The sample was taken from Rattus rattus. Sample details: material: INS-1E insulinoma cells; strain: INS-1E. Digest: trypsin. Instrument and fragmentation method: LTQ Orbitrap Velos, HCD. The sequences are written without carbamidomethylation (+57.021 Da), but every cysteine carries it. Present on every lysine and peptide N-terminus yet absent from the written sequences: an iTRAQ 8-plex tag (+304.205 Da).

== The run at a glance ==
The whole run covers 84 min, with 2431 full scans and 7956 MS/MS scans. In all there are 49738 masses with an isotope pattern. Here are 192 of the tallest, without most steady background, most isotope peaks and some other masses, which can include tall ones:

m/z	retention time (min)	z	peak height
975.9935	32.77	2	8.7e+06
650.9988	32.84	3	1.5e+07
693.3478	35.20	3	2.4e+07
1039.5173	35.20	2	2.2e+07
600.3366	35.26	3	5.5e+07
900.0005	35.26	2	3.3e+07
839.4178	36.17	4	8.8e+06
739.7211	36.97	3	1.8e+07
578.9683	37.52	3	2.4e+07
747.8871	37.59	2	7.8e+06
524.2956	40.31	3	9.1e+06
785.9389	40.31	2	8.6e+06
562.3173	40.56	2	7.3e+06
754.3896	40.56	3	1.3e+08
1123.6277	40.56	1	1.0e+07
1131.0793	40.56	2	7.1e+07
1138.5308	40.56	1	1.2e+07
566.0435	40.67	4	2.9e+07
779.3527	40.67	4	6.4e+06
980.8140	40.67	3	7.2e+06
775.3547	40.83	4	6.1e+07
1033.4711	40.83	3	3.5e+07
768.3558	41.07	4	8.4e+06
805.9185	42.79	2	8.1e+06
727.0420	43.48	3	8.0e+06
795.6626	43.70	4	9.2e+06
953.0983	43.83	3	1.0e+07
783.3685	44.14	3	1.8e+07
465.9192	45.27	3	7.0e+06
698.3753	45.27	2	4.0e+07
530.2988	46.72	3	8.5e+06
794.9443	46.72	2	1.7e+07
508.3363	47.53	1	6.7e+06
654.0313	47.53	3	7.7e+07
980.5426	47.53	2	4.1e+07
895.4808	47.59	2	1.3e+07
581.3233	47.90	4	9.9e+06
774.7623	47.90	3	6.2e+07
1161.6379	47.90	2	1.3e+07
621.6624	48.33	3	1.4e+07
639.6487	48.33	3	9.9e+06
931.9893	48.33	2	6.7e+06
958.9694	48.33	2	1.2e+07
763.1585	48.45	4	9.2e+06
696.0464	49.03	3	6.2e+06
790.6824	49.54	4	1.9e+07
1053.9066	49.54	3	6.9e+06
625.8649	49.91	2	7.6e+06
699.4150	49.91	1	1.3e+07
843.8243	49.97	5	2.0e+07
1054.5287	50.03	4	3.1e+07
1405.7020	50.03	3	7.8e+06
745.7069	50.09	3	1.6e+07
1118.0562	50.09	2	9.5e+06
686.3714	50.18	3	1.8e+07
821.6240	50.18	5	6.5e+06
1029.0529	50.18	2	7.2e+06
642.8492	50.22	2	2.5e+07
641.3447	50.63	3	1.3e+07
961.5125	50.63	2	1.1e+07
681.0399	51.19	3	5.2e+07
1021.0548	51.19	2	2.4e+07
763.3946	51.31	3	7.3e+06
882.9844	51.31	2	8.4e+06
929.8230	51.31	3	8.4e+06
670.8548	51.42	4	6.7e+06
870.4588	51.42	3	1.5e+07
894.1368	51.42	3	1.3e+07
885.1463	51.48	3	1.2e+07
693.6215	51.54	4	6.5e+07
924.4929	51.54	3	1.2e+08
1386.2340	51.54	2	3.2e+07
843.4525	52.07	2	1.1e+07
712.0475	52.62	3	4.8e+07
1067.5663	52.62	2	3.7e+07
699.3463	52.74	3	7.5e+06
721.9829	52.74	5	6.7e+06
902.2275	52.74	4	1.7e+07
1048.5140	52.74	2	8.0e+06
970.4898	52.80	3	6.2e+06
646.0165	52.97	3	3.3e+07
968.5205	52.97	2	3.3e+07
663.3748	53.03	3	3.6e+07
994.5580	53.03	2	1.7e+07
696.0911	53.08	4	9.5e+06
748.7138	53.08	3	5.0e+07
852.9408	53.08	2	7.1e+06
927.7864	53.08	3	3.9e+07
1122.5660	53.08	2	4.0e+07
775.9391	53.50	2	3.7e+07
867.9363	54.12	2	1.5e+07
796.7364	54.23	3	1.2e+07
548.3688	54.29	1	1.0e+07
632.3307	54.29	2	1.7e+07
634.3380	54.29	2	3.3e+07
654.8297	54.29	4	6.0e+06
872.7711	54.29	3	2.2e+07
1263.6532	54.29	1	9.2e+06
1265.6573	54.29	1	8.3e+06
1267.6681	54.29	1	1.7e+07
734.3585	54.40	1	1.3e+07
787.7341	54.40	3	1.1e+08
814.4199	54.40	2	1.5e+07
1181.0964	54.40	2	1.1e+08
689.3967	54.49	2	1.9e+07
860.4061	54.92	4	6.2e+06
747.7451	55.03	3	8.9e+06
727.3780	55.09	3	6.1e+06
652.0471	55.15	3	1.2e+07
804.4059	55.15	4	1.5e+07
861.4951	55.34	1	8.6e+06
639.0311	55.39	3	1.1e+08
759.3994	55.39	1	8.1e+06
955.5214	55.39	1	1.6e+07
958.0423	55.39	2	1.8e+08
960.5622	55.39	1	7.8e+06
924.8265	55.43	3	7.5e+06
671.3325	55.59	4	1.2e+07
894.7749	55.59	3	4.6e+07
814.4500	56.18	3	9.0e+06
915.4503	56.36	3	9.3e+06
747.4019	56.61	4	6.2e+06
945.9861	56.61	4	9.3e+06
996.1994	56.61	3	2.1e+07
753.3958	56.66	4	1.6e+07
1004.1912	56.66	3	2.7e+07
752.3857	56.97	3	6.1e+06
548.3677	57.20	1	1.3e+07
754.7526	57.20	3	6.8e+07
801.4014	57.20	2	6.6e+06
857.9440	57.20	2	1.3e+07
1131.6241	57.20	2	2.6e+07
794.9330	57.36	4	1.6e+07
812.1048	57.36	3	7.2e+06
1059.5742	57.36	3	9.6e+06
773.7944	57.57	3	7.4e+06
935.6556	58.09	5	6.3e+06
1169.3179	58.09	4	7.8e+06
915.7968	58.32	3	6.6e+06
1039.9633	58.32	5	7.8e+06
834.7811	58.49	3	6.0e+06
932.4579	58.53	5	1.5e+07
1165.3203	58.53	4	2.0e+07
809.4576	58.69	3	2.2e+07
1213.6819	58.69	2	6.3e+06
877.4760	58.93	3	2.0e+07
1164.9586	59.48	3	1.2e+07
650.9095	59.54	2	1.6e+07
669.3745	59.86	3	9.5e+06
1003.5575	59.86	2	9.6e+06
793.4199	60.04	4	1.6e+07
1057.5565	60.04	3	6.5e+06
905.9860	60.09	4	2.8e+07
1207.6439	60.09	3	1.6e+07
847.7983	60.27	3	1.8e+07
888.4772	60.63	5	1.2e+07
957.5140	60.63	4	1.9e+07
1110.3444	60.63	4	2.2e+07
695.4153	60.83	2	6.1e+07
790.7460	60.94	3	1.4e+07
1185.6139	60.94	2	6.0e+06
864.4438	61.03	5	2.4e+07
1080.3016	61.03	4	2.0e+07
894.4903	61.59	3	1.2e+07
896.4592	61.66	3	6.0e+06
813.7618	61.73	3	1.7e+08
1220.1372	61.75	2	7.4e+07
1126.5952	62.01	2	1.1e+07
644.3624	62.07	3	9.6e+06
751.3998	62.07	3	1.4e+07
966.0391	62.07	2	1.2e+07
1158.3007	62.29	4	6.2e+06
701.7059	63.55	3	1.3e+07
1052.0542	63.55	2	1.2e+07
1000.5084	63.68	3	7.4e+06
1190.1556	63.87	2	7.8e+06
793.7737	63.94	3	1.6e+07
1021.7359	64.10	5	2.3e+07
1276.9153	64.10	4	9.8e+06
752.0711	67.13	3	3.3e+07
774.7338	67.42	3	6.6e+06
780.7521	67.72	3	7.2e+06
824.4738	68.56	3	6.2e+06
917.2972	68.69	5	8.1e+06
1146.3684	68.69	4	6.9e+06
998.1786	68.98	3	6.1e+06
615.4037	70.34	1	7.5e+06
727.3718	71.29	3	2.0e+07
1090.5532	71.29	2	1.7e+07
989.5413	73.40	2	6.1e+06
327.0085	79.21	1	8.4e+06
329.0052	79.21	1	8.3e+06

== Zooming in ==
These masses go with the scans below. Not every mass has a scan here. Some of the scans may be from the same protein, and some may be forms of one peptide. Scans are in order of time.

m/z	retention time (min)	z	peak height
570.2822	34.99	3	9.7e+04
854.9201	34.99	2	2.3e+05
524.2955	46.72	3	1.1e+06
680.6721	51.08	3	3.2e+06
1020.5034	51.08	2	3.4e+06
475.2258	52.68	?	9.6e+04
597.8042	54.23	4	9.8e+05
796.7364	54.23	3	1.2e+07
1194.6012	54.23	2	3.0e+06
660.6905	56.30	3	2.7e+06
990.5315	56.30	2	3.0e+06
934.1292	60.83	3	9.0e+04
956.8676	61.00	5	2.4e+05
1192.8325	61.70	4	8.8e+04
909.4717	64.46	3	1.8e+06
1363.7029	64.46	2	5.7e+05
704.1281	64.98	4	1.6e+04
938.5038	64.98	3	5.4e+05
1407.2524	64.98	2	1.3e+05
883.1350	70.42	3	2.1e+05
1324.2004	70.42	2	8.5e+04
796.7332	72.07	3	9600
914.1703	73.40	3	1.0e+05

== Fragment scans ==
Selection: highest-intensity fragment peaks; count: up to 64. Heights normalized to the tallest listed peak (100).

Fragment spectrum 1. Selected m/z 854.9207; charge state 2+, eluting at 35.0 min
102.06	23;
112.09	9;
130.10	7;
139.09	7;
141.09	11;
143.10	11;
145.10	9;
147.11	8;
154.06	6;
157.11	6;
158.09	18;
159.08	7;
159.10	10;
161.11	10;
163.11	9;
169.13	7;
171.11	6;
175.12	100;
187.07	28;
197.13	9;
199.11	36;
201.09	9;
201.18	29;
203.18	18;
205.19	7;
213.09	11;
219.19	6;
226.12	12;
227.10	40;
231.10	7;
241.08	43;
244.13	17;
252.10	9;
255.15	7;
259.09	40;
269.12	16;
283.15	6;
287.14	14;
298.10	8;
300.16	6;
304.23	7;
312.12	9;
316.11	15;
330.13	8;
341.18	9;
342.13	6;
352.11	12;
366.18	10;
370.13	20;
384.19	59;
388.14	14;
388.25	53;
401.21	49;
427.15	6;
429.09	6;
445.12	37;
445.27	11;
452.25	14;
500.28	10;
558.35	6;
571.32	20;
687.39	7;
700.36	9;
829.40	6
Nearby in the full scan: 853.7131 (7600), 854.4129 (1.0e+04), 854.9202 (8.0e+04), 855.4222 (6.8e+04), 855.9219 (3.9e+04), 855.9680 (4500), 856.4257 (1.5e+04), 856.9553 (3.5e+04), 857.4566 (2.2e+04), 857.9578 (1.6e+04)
Top candidate: M(ox)LGEEEEAVPER
Posterior probability: 99%
Peak identities:
Imm-E	102.06
Imm-R-NH3	112.09
y1-H2O+	157.11
y1-NH3+	158.09
y1+	175.12
y2-NH3+	287.14
internal-GEE-H2O	298.10
internal-LGE	300.16
internal-EEA-H2O	312.12
internal-GEE	316.11
internal-EEA	330.13
internal-EEE-H2O	370.13
y3-NH3+	384.19
internal-EEE	388.14
y3+	401.21
b1+	452.25
y4+	500.28
b3-CH4SO+	558.35
y5+	571.32
b4-CH4SO+	687.39
y6+	700.36
y7+	829.40

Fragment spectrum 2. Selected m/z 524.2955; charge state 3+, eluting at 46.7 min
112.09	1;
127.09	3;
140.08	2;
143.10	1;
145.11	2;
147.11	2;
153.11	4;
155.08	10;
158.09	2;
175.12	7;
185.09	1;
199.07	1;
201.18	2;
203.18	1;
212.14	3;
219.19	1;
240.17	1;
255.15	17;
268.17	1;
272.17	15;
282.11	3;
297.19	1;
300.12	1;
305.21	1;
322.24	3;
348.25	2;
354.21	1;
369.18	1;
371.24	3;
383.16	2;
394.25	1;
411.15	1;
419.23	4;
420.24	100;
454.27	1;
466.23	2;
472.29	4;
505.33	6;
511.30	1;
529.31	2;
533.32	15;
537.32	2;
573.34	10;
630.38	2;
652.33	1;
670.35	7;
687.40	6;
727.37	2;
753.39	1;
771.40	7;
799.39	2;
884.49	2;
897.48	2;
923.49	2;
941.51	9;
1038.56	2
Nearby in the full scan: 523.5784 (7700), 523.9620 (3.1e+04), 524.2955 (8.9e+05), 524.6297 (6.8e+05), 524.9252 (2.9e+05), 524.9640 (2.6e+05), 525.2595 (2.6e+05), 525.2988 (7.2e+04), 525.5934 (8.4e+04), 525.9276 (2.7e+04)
Top candidate: DIPGLTD(-h2o)TTVPR
Posterior probability: 70%
Not ruled out: DIPGLTDT(-h2o)TVPR (prob. 10%); DIPGLT(-h2o)DTTVPR (prob. 5%)
The site of the modification is ambiguous.
Peak identities for the first candidate:
Imm-R-NH3	112.09
internal-PG-CO	127.09
internal-PG	155.08
y1-NH3+	158.09
y1+	175.12
internal-TD(-h2o)	199.07
y2-NH3+	255.15
internal-IPG	268.17
y2+	272.17
internal-TD(-h2o)T-H2O	282.11
internal-TD(-h2o)T	300.12
whole tag	305.21
y3-NH3+	354.21
internal-GLTD(-h2o)	369.18
y3+	371.24
b1+	420.24
y4-H2O+	454.27
internal-PGLTD(-h2o)	466.23
y4+	472.29
a2+	505.33
b2+	533.32
y5+	573.34
b3+	630.38
y6+	670.35
b4+	687.40
y7-H2O+	753.39
y7+	771.40
y8+	884.49
y9-H2O+	923.49
y9+	941.51
y10+	1038.56

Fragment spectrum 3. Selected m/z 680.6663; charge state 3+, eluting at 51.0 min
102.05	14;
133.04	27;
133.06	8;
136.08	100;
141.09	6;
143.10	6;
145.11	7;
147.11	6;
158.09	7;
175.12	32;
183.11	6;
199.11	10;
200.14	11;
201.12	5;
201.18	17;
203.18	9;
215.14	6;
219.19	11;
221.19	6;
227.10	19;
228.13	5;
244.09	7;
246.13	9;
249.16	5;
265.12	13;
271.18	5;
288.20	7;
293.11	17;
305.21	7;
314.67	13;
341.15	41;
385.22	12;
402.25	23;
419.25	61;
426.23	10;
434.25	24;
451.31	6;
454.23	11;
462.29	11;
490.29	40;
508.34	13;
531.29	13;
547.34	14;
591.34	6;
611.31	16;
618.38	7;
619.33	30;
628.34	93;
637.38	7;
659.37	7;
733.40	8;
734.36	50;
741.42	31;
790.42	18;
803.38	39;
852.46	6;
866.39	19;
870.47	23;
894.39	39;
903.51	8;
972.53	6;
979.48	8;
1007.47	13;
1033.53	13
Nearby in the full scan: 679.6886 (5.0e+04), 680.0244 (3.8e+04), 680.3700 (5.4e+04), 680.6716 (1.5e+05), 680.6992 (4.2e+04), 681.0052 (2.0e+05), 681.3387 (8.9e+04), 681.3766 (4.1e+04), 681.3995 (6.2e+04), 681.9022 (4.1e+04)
Top candidate: NAEDCLYELPENIR
Posterior probability: 90%
Peak identities:
Imm-E	102.05
Imm-C(cam)	133.04
Imm-Y	136.08
y1-NH3+	158.09
y1+	175.12
internal-PE-CO	199.11
internal-NI-CO	200.14
internal-PE	227.10
internal-NI	228.13
internal-EN	244.09
internal-YE-CO	265.12
y2-NH3+	271.18
y2+	288.20
internal-YE	293.11
whole tag	305.21
y5++	314.67
internal-PEN	341.15
y3-NH3+	385.22
y3+	402.25
b1+	419.25
internal-LPEN	454.23
a2+	462.29
b2+	490.29
y4+	531.29
a3+	591.34
y5-NH3+	611.31
b3+	619.33
y5+	628.34
b4+	734.36
y6+	741.42
y7-H2O+	852.46
a5+	866.39
y7+	870.47
b5+	894.39
a6+	979.48
b6+	1007.47
y8+	1033.53
Further peaks fit a co-eluting peptide: EIADGLCLEVEGK, charge 3, m/z 681.04; its peaks: y1+ 451.31, y2+ 508.34, b2+ 547.34, b3+ 618.38, y3+ 637.38, b4+ 733.40, b5+ 790.42, b6+ 903.51

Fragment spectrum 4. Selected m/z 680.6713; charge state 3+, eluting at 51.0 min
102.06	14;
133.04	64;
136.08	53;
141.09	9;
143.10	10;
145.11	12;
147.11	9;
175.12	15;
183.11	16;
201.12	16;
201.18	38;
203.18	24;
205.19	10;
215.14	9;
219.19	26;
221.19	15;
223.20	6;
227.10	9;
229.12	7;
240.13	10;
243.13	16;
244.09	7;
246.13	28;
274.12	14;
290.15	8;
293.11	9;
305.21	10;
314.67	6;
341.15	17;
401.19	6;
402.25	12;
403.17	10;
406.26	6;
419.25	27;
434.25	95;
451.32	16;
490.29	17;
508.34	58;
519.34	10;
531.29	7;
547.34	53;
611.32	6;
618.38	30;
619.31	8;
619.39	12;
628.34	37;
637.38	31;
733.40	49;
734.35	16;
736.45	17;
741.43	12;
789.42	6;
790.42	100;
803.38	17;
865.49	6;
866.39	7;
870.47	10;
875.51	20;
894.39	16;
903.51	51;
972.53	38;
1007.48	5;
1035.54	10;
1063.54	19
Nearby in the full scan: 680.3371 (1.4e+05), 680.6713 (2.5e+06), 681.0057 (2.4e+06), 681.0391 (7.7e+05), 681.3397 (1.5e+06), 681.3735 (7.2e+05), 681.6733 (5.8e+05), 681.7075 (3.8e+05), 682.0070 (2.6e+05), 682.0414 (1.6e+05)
Same precursor as scan 3 and at about the same time. Shared peaks include that scan's b6+, y1+, y3+, y4+, y5+, y5++, y6+ and y7+.
Top candidate: NAEDCLYELPENIR
Posterior probability: 99%
Peak identities:
Imm-E	102.06
Imm-C(cam)	133.04
Imm-Y	136.08
y1+	175.12
whole tag	305.21
y5++	314.67
y3+	402.25
b1+	419.25
b2+	490.29
y4+	531.29
y5-NH3+	611.32
y5+	628.34
y6+	741.43
a5+	866.39
y7+	870.47
b5+	894.39
b6+	1007.48
Further peaks fit a co-eluting peptide: EIADGLCLEVEGK, charge 3, m/z 681.04; its peaks: y1+ 451.32, y2+ 508.34, b2+ 547.34, b3+ 618.38, y3+ 637.38, b4+ 733.40, y4+ 736.45, b5+ 790.42, y5+ 865.49, b6+ 903.51, b7+ 1063.54

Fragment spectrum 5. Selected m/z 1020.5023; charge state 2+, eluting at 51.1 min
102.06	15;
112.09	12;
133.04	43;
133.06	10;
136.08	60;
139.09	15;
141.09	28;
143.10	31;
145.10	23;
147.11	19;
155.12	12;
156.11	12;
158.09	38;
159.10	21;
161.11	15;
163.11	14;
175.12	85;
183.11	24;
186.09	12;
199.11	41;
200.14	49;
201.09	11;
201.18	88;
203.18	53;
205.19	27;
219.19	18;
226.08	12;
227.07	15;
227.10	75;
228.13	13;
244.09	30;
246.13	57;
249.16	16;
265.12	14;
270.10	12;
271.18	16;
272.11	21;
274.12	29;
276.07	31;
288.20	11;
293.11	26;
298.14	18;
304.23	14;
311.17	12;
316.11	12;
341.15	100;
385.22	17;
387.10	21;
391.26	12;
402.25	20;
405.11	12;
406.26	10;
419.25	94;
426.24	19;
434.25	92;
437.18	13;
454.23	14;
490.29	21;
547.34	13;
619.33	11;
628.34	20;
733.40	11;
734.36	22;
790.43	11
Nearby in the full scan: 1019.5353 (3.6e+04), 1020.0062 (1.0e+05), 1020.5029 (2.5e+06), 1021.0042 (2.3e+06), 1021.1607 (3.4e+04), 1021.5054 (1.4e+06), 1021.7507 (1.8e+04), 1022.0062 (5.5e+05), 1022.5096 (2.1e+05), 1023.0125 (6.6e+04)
The same neutral mass as scan 4, at another charge and at about the same time. Shared peaks include that scan's b1+, b2+, y1+, y3+ and y5+.
Top candidate: NAEDCLYELPENIR
Posterior probability: 99%
Peak identities:
Imm-E	102.06
Imm-R-NH3	112.09
Imm-C(cam)	133.04
Imm-Y	136.08
y1-NH3+	158.09
y1+	175.12
y2-NH3+	271.18
y2+	288.20
internal-AED	316.11
internal-PEN	341.15
y3-NH3+	385.22
internal-EDC-H2O	387.10
a1+	391.26
y3+	402.25
internal-EDC	405.11
b1+	419.25
internal-CLY	437.18
internal-LPEN	454.23
b2+	490.29
b3+	619.33
y5+	628.34
b4+	734.36

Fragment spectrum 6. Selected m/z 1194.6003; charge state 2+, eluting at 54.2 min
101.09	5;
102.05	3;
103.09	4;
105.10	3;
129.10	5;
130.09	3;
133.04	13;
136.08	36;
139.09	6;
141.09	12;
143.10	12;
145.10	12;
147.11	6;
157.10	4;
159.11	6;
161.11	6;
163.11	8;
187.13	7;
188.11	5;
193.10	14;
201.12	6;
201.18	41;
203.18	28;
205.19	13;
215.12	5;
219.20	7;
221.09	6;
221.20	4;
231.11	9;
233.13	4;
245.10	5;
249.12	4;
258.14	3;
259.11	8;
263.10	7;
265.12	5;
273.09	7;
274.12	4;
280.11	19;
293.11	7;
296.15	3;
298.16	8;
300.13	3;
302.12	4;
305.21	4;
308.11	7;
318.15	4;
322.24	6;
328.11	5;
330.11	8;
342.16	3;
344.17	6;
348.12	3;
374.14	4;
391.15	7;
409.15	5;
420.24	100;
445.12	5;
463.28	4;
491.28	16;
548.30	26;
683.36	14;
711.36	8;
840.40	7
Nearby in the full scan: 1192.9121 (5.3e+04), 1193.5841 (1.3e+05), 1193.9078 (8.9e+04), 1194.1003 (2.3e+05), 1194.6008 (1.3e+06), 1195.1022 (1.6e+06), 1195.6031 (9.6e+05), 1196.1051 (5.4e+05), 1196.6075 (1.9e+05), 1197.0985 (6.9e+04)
Top candidate: DAGYEFDICFTSVQK
Posterior probability: 90%
Peak identities:
Imm-E	102.05
Imm-C(cam)	133.04
Imm-Y	136.08
whole tag	305.21
internal-CFT-H2O	391.15
internal-CFT	409.15
b1+	420.24
a2+	463.28
b2+	491.28
b3+	548.30
a4+	683.36
b4+	711.36
b5+	840.40

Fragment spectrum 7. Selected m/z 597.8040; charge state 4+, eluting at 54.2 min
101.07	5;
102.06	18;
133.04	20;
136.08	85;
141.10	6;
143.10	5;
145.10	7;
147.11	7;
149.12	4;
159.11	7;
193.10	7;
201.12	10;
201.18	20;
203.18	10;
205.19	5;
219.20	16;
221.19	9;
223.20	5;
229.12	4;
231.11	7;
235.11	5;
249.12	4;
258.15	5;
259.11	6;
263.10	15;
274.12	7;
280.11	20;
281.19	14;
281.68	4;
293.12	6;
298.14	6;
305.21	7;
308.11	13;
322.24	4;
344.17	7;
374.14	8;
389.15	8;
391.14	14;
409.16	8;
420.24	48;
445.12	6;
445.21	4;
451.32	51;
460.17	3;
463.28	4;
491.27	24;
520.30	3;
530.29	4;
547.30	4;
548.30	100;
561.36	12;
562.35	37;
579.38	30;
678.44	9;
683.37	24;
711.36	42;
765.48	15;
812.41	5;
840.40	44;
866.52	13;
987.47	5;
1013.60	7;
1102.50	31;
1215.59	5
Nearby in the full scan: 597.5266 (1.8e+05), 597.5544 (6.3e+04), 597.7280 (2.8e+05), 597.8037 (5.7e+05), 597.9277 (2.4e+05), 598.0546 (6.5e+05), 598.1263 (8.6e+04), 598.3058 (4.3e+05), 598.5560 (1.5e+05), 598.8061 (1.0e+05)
The same neutral mass as scan 6, in a different charge state and at about the same time. Recurring here: that scan's b1+, b2+, b3+, b4+ and b5+.
Top candidate: DAGYEFDICFTSVQK
Posterior probability: 99%
Peak identities:
Imm-Q	101.07
Imm-E	102.06
Imm-C(cam)	133.04
Imm-Y	136.08
internal-DI-CO	201.12
internal-DI	229.12
internal-FT-H2O	231.11
internal-FD-CO	235.11
internal-FT	249.12
internal-FD	263.10
internal-IC	274.12
internal-CF-CO	280.11
y2-NH3++	281.68
internal-YE	293.12
whole tag	305.21
internal-CF	308.11
internal-DIC	389.15
internal-CFT-H2O	391.14
internal-CFT	409.16
b1+	420.24
y1+	451.32
b2+	491.27
a3+	520.30
b3-H2O+	530.29
b3+	548.30
y2-H2O+	561.36
y2-NH3+	562.35
y2+	579.38
y3+	678.44
a4+	683.37
b4+	711.36
y4+	765.48
a5+	812.41
b5+	840.40
y5+	866.52
b6+	987.47
y6+	1013.60
b7+	1102.50
b8+	1215.59

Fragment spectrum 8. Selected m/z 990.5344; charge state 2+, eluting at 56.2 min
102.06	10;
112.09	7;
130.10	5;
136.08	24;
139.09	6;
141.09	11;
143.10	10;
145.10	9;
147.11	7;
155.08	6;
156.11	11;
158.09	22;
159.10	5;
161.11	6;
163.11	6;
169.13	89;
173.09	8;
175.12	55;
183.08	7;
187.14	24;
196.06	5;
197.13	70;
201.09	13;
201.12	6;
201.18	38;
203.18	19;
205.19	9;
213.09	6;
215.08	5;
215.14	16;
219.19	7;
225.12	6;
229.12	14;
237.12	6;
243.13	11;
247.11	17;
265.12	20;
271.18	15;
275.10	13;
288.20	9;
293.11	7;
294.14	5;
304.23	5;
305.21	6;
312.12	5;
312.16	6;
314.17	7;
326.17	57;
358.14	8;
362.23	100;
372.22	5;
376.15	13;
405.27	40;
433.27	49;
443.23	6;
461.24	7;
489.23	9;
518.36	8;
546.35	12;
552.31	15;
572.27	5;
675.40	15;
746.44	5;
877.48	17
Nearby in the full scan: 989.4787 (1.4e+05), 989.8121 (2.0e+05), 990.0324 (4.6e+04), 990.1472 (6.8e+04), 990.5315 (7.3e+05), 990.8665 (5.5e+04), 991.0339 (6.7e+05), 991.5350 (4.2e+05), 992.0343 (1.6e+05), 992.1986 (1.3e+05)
Top candidate: GAIEAELDPVEYTLR
Posterior probability: 99%
Peak identities:
Imm-E	102.06
Imm-R-NH3	112.09
Imm-Y	136.08
y1-NH3+	158.09
y1+	175.12
y2-NH3+	271.18
y2+	288.20
whole tag	305.21
internal-DPV	312.16
internal-AIE	314.17
internal-LDP	326.17
b1+	362.23
y3-NH3+	372.22
a2+	405.27
b2+	433.27
internal-PVEY	489.23
a3+	518.36
b3+	546.35
y4+	552.31
b4+	675.40
b5+	746.44
y7+	877.48

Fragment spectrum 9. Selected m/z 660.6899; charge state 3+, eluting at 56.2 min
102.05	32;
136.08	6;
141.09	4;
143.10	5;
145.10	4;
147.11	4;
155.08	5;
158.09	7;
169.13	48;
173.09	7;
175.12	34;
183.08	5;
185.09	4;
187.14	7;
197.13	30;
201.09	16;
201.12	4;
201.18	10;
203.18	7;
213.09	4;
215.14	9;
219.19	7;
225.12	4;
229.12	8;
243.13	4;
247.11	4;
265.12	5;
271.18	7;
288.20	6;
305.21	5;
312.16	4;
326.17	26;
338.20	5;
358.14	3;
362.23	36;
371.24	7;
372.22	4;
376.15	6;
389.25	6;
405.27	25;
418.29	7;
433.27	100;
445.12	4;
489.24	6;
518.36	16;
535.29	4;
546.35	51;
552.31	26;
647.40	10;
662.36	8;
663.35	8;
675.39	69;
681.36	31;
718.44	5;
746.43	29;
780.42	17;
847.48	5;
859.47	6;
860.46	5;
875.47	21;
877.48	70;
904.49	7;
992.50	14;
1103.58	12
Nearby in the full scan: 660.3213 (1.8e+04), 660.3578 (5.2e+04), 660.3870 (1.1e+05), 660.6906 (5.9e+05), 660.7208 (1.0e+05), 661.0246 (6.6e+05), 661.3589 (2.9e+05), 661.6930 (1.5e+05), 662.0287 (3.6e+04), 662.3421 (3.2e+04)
Same neutral mass as scan 8, at another charge and at about the same time. The peaks in common include scan 8's b2+, b3+, b4+, b5+, y1+, y2+, y4+ and y7+.
Top candidate: GAIEAELDPVEYTLR
Posterior probability: 99%
Peak identities:
Imm-E	102.05
Imm-Y	136.08
y1-NH3+	158.09
internal-PV-CO	169.13
internal-EA-CO	173.09
y1+	175.12
internal-EA-H2O	183.08
internal-DP-CO	185.09
internal-TL-CO	187.14
internal-PV	197.13
internal-EA	201.09
internal-LD-CO	201.12
internal-DP	213.09
internal-TL	215.14
internal-IE-H2O	225.12
internal-LD	229.12
internal-IE	243.13
internal-YT-H2O	247.11
internal-YT	265.12
y2-NH3+	271.18
y2+	288.20
whole tag	305.21
internal-DPV	312.16
internal-LDP	326.17
b1+	362.23
y3-H2O+	371.24
y3-NH3+	372.22
y3+	389.25
a2+	405.27
b2+	433.27
internal-PVEY	489.24
a3+	518.36
y4-NH3+	535.29
b3+	546.35
y4+	552.31
a4+	647.40
y5-H2O+	663.35
b4+	675.39
y5+	681.36
a5+	718.44
b5+	746.43
y6+	780.42
a6+	847.48
y7-H2O+	859.47
y7-NH3+	860.46
b6+	875.47
y7+	877.48
y8+	992.50
b8+	1103.58

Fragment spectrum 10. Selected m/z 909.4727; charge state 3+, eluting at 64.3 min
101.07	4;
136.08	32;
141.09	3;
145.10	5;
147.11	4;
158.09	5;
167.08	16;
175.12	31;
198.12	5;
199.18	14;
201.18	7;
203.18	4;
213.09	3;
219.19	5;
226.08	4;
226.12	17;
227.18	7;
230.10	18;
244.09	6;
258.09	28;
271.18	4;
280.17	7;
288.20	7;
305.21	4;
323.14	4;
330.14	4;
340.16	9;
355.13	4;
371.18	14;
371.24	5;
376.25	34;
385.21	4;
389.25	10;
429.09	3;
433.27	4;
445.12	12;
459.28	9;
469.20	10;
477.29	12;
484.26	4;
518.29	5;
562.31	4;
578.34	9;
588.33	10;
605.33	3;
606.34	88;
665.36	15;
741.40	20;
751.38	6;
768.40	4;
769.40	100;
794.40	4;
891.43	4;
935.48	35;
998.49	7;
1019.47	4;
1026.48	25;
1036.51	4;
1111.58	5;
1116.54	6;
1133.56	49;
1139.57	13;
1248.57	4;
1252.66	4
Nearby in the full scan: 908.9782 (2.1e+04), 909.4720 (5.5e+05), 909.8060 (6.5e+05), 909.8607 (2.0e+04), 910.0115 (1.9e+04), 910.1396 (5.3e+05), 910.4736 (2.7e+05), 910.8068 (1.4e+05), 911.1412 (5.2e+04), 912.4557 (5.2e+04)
Top candidate: ATEYPCLLILDPQNEFETLR
Posterior probability: 99%
Peak identities:
Imm-Q	101.07
Imm-Y	136.08
y1-NH3+	158.09
y1+	175.12
internal-PQ-CO	198.12
internal-LL-CO	199.18
internal-DP	213.09
internal-NE-H2O	226.08
internal-PQ	226.12
internal-LL	227.18
internal-PC-CO	230.10
internal-NE	244.09
internal-PC	258.09
y2-NH3+	271.18
y2+	288.20
whole tag	305.21
internal-PQN	340.16
internal-PCL	371.18
y3-H2O+	371.24
b1+	376.25
y3+	389.25
b2-H2O+	459.28
internal-PQNE	469.20
b2+	477.29
internal-PCLL	484.26
y4+	518.29
a3+	578.34
b3-H2O+	588.33
b3+	606.34
y5+	665.36
a4+	741.40
b4-H2O+	751.38
b4+	769.40
y6+	794.40
y7-NH3+	891.43
a6+	998.49
y8-NH3+	1019.47
b6+	1026.48
y8+	1036.51
a7+	1111.58
y9-NH3+	1116.54
y9+	1133.56
b7+	1139.57
y10+	1248.57
b8+	1252.66

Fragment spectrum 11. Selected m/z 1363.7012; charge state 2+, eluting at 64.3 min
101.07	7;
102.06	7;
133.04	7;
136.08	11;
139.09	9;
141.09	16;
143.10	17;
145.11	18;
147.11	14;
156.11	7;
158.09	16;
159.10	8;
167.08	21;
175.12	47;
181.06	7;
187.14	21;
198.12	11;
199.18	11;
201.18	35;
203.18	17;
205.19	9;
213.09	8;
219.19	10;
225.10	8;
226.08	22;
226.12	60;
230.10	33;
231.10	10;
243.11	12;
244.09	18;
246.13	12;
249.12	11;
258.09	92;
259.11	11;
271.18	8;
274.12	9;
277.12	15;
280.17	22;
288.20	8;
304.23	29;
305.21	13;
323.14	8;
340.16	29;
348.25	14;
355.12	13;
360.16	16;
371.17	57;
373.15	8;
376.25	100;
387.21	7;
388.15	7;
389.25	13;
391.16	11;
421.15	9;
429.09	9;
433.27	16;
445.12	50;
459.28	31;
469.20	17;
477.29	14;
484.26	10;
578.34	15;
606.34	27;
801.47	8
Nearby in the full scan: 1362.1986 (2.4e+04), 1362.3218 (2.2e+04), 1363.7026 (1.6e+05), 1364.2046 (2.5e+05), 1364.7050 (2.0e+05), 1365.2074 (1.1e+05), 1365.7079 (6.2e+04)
The same neutral mass as scan 10, at another charge and at about the same time. The peaks in common include scan 10's b1+, b2+, b3+, y1+, y2+ and y3+.
Top candidate: ATEYPCLLILDPQNEFETLR
Posterior probability: 90%
Peak identities:
Imm-Q	101.07
Imm-E	102.06
Imm-C(cam)	133.04
Imm-Y	136.08
y1-NH3+	158.09
y1+	175.12
y2-NH3+	271.18
y2+	288.20
whole tag	305.21
internal-PQN	340.16
a1+	348.25
internal-PCL	371.17
internal-NEF-H2O	373.15
b1+	376.25
internal-CLL	387.21
y3+	389.25
internal-NEF	391.16
internal-YPC	421.15
b2-H2O+	459.28
internal-PQNE	469.20
b2+	477.29
internal-PCLL	484.26
a3+	578.34
b3+	606.34

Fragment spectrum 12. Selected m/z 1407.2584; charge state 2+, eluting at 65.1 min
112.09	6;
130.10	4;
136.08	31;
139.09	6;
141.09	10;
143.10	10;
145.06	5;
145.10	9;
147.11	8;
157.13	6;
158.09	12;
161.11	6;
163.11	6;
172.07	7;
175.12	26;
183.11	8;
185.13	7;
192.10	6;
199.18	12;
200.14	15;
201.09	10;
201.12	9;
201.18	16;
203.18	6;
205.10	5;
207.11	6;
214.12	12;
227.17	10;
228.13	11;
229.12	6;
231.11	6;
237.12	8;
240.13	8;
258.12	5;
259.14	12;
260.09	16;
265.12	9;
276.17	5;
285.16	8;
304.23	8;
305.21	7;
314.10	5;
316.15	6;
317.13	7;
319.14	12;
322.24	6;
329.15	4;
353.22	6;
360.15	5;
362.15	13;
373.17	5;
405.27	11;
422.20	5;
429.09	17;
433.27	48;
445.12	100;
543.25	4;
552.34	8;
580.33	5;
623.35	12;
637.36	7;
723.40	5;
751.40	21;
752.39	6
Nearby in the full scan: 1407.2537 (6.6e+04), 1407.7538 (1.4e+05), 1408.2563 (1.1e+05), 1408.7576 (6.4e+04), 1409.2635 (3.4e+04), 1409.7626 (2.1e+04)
Top candidate: QFGNILILSGDVNLAESDLAYTR
Posterior probability: 90%
Peak identities:
Imm-R-NH3	112.09
Imm-Y	136.08
y1-NH3+	158.09
y1+	175.12
y2-NH3+	259.14
internal-SGD	260.09
y2+	276.17
internal-GNI	285.16
whole tag	305.21
internal-SDL	316.15
internal-FGN	319.14
internal-DVN	329.15
internal-LSGD	373.17
a1+	405.27
y3-NH3+	422.20
b1+	433.27
a2+	552.34
b2+	580.33
y5+	623.35
b3+	637.36
a4+	723.40
b4+	751.40
b4+ isotope	752.39

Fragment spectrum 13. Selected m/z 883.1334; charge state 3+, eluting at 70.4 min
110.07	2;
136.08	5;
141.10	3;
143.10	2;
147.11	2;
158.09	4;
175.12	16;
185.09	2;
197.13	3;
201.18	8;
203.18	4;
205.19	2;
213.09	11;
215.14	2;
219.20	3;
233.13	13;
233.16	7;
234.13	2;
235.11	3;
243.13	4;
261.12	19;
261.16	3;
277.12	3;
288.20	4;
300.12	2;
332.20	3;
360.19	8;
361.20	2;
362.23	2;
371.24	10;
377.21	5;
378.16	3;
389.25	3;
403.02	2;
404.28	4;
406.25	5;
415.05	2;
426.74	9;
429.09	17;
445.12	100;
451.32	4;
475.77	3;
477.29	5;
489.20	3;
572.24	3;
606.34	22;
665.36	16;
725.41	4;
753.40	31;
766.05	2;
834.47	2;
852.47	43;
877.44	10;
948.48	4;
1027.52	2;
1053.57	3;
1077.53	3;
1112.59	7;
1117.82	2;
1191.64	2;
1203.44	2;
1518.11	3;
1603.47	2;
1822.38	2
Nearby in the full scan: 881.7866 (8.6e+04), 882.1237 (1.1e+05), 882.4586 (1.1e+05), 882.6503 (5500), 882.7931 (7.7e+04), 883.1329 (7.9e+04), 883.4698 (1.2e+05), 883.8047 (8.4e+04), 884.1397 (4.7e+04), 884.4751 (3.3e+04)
Top candidate: TAEFVPYVVFIEAPDFETLR
Posterior probability: 99%
Peak identities:
Imm-Y	136.08
y1-NH3+	158.09
y1+	175.12
y2+	288.20
internal-VPY	360.19
internal-VPY isotope	361.20
y3-H2O+	371.24
internal-FET	378.16
y3+	389.25
b1+	406.25
b2+	477.29
internal-PDFE	489.20
b3+	606.34
y5+	665.36
a4+	725.41
b4+	753.40
b5-H2O+	834.47
b5+	852.47
y7+	877.44
y8+	948.48
y9+	1077.53
b7+	1112.59

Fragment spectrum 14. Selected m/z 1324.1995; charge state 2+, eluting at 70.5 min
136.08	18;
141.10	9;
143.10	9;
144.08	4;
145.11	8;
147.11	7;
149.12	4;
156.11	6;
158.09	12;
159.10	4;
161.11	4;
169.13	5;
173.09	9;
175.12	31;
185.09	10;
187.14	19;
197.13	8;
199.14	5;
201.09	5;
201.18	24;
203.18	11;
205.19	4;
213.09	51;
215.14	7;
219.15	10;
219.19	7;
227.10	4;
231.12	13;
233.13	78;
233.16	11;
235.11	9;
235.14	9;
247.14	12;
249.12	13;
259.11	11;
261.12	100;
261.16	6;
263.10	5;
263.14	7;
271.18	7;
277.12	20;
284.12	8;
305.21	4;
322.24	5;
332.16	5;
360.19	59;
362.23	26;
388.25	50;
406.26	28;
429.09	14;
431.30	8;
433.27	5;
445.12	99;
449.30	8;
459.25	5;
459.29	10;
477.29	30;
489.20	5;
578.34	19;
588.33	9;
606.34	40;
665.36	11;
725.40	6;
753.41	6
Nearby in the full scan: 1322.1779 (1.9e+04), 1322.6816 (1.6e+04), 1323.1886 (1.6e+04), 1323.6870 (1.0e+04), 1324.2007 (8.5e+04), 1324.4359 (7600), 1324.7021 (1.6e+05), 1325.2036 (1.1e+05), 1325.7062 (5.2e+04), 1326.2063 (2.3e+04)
Same neutral mass as scan 13, in a different charge state and at about the same time. The peaks in common include scan 13's b1+, b2+, b3+, b4+, y1+ and y5+.
Top candidate: TAEFVPYVVFIEAPDFETLR
Posterior probability: 90%
Peak identities:
Imm-Y	136.08
y1-NH3+	158.09
y1+	175.12
y2-NH3+	271.18
internal-APD	284.12
whole tag	305.21
internal-VPY	360.19
b1+	406.26
a2+	449.30
b2-H2O+	459.29
b2+	477.29
internal-PDFE	489.20
a3+	578.34
b3-H2O+	588.33
b3+	606.34
y5+	665.36
b4+	753.41

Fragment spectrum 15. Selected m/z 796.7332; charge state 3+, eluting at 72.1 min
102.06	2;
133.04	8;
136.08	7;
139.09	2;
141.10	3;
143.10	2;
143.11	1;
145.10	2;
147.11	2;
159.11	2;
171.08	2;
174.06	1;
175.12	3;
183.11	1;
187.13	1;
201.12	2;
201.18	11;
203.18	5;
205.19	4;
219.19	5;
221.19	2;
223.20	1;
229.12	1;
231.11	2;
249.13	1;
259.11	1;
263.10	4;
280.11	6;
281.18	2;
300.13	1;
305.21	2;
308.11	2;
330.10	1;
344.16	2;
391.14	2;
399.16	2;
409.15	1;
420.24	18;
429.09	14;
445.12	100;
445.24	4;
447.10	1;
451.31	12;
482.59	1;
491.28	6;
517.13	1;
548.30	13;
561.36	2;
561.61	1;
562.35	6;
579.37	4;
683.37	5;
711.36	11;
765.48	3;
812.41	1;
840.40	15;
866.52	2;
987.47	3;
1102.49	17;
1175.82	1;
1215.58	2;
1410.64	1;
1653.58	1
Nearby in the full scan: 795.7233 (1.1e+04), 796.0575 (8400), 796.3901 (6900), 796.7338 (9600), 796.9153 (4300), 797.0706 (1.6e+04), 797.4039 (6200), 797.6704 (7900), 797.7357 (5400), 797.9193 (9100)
The same neutral mass as scan 6, at another charge, but 18 min later. The peaks in common include that scan's b1+, b2+, b3+, b4+ and b5+.
Top candidate: DAGYEFDICFTSVQK
Posterior probability: 99%
Peak identities:
Imm-E	102.06
Imm-C(cam)	133.04
Imm-Y	136.08
whole tag	305.21
internal-CFT-H2O	391.14
internal-CFT	409.15
b1+	420.24
y1+	451.31
b2+	491.28
b3+	548.30
y2-H2O+	561.36
y2-NH3+	562.35
y2+	579.37
a4+	683.37
b4+	711.36
y4+	765.48
a5+	812.41
b5+	840.40
y5+	866.52
b6+	987.47
b7+	1102.49
b8+	1215.58

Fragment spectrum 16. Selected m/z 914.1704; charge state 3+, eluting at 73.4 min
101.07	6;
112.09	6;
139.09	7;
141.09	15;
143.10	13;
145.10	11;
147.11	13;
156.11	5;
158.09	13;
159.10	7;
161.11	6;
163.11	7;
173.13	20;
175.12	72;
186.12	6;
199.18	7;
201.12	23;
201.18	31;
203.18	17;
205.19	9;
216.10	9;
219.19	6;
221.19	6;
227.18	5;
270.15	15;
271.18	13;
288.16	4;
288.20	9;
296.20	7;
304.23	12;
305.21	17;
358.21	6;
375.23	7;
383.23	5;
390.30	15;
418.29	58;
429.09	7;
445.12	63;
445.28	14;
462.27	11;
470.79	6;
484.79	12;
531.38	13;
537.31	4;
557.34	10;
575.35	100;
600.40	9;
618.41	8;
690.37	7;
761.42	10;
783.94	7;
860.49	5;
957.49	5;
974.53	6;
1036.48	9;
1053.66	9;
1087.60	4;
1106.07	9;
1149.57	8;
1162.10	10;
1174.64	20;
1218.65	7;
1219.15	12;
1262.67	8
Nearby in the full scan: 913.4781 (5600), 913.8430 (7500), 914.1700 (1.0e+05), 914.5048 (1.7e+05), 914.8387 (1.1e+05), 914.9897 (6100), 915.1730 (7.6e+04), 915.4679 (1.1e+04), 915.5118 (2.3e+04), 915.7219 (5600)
Top candidate: IISLSQLLQEDSLNVADLSSLR + a sodium ion in place of a proton (+21.982 Da) (site open)
Posterior probability: 90%
Peak identities:
Imm-Q	101.07
Imm-R-NH3	112.09
y1-NH3+	158.09
internal-IS-CO	173.13
y1+	175.12
internal-LL-CO	199.18
internal-IS	201.12
internal-SQ	216.10
internal-LL	227.18
internal-SLS-H2O	270.15
y2-NH3+	271.18
internal-SLS	288.16
y2+	288.20
whole tag	305.21
y3-NH3+	358.21
y3+	375.23
a1+	390.30
b1+	418.29
y4+	462.27
b2+	531.38
y5-H2O+	557.34
y5+	575.35
b3-H2O+	600.40
b3+	618.41
y6+	690.37
y7+	761.42
y8+	860.49
y9-NH3+	957.49
y9+	974.53
y10+	1087.60
y21++	1162.10
y11+	1174.64

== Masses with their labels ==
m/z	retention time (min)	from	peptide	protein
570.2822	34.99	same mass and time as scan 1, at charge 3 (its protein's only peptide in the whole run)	M(ox)LGEEEEAVPER	Taok2 (rests on one peptide)
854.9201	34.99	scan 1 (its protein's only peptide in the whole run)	M(ox)LGEEEEAVPER	Taok2 (rests on one peptide)
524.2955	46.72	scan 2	DIPGLTD(-h2o)TTVPR (site uncertain)	Rps6
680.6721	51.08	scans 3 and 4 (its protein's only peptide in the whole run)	NAEDCLYELPENIR	C3h9orf78 (rests on one peptide)
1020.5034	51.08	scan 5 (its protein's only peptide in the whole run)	NAEDCLYELPENIR	C3h9orf78 (rests on one peptide)
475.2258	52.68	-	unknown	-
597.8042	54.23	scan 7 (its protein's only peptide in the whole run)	DAGYEFDICFTSVQK	Pgam1 (rests on one peptide)
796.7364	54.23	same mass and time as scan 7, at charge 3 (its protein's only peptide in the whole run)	DAGYEFDICFTSVQK	Pgam1 (rests on one peptide)
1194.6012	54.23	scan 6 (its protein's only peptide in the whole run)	DAGYEFDICFTSVQK	Pgam1 (rests on one peptide)
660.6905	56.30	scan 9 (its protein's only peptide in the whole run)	GAIEAELDPVEYTLR	Pop7 (rests on one peptide)
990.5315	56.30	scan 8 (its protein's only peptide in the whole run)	GAIEAELDPVEYTLR	Pop7 (rests on one peptide)
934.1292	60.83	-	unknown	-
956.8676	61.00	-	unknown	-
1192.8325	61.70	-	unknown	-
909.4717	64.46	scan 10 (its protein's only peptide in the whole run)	ATEYPCLLILDPQNEFETLR	Tbc1d13 (rests on one peptide)
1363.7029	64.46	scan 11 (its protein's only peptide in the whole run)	ATEYPCLLILDPQNEFETLR	Tbc1d13 (rests on one peptide)
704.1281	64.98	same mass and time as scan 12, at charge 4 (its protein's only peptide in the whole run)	QFGNILILSGDVNLAESDLAYTR	Sms (rests on one peptide)
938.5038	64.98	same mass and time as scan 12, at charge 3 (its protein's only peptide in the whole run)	QFGNILILSGDVNLAESDLAYTR	Sms (rests on one peptide)
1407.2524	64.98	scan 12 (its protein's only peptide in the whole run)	QFGNILILSGDVNLAESDLAYTR	Sms (rests on one peptide)
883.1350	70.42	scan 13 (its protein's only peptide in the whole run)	TAEFVPYVVFIEAPDFETLR	Mpp2 (rests on one peptide)
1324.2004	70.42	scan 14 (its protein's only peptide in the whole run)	TAEFVPYVVFIEAPDFETLR	Mpp2 (rests on one peptide)
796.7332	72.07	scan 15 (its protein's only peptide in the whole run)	DAGYEFDICFTSVQK	Pgam1 (rests on one peptide)
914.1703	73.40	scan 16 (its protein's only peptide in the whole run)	IISLSQLLQEDSLNVADLSSLR + a sodium ion in place of a proton (+21.982 Da) (site open)	Psme2 (rests on one peptide)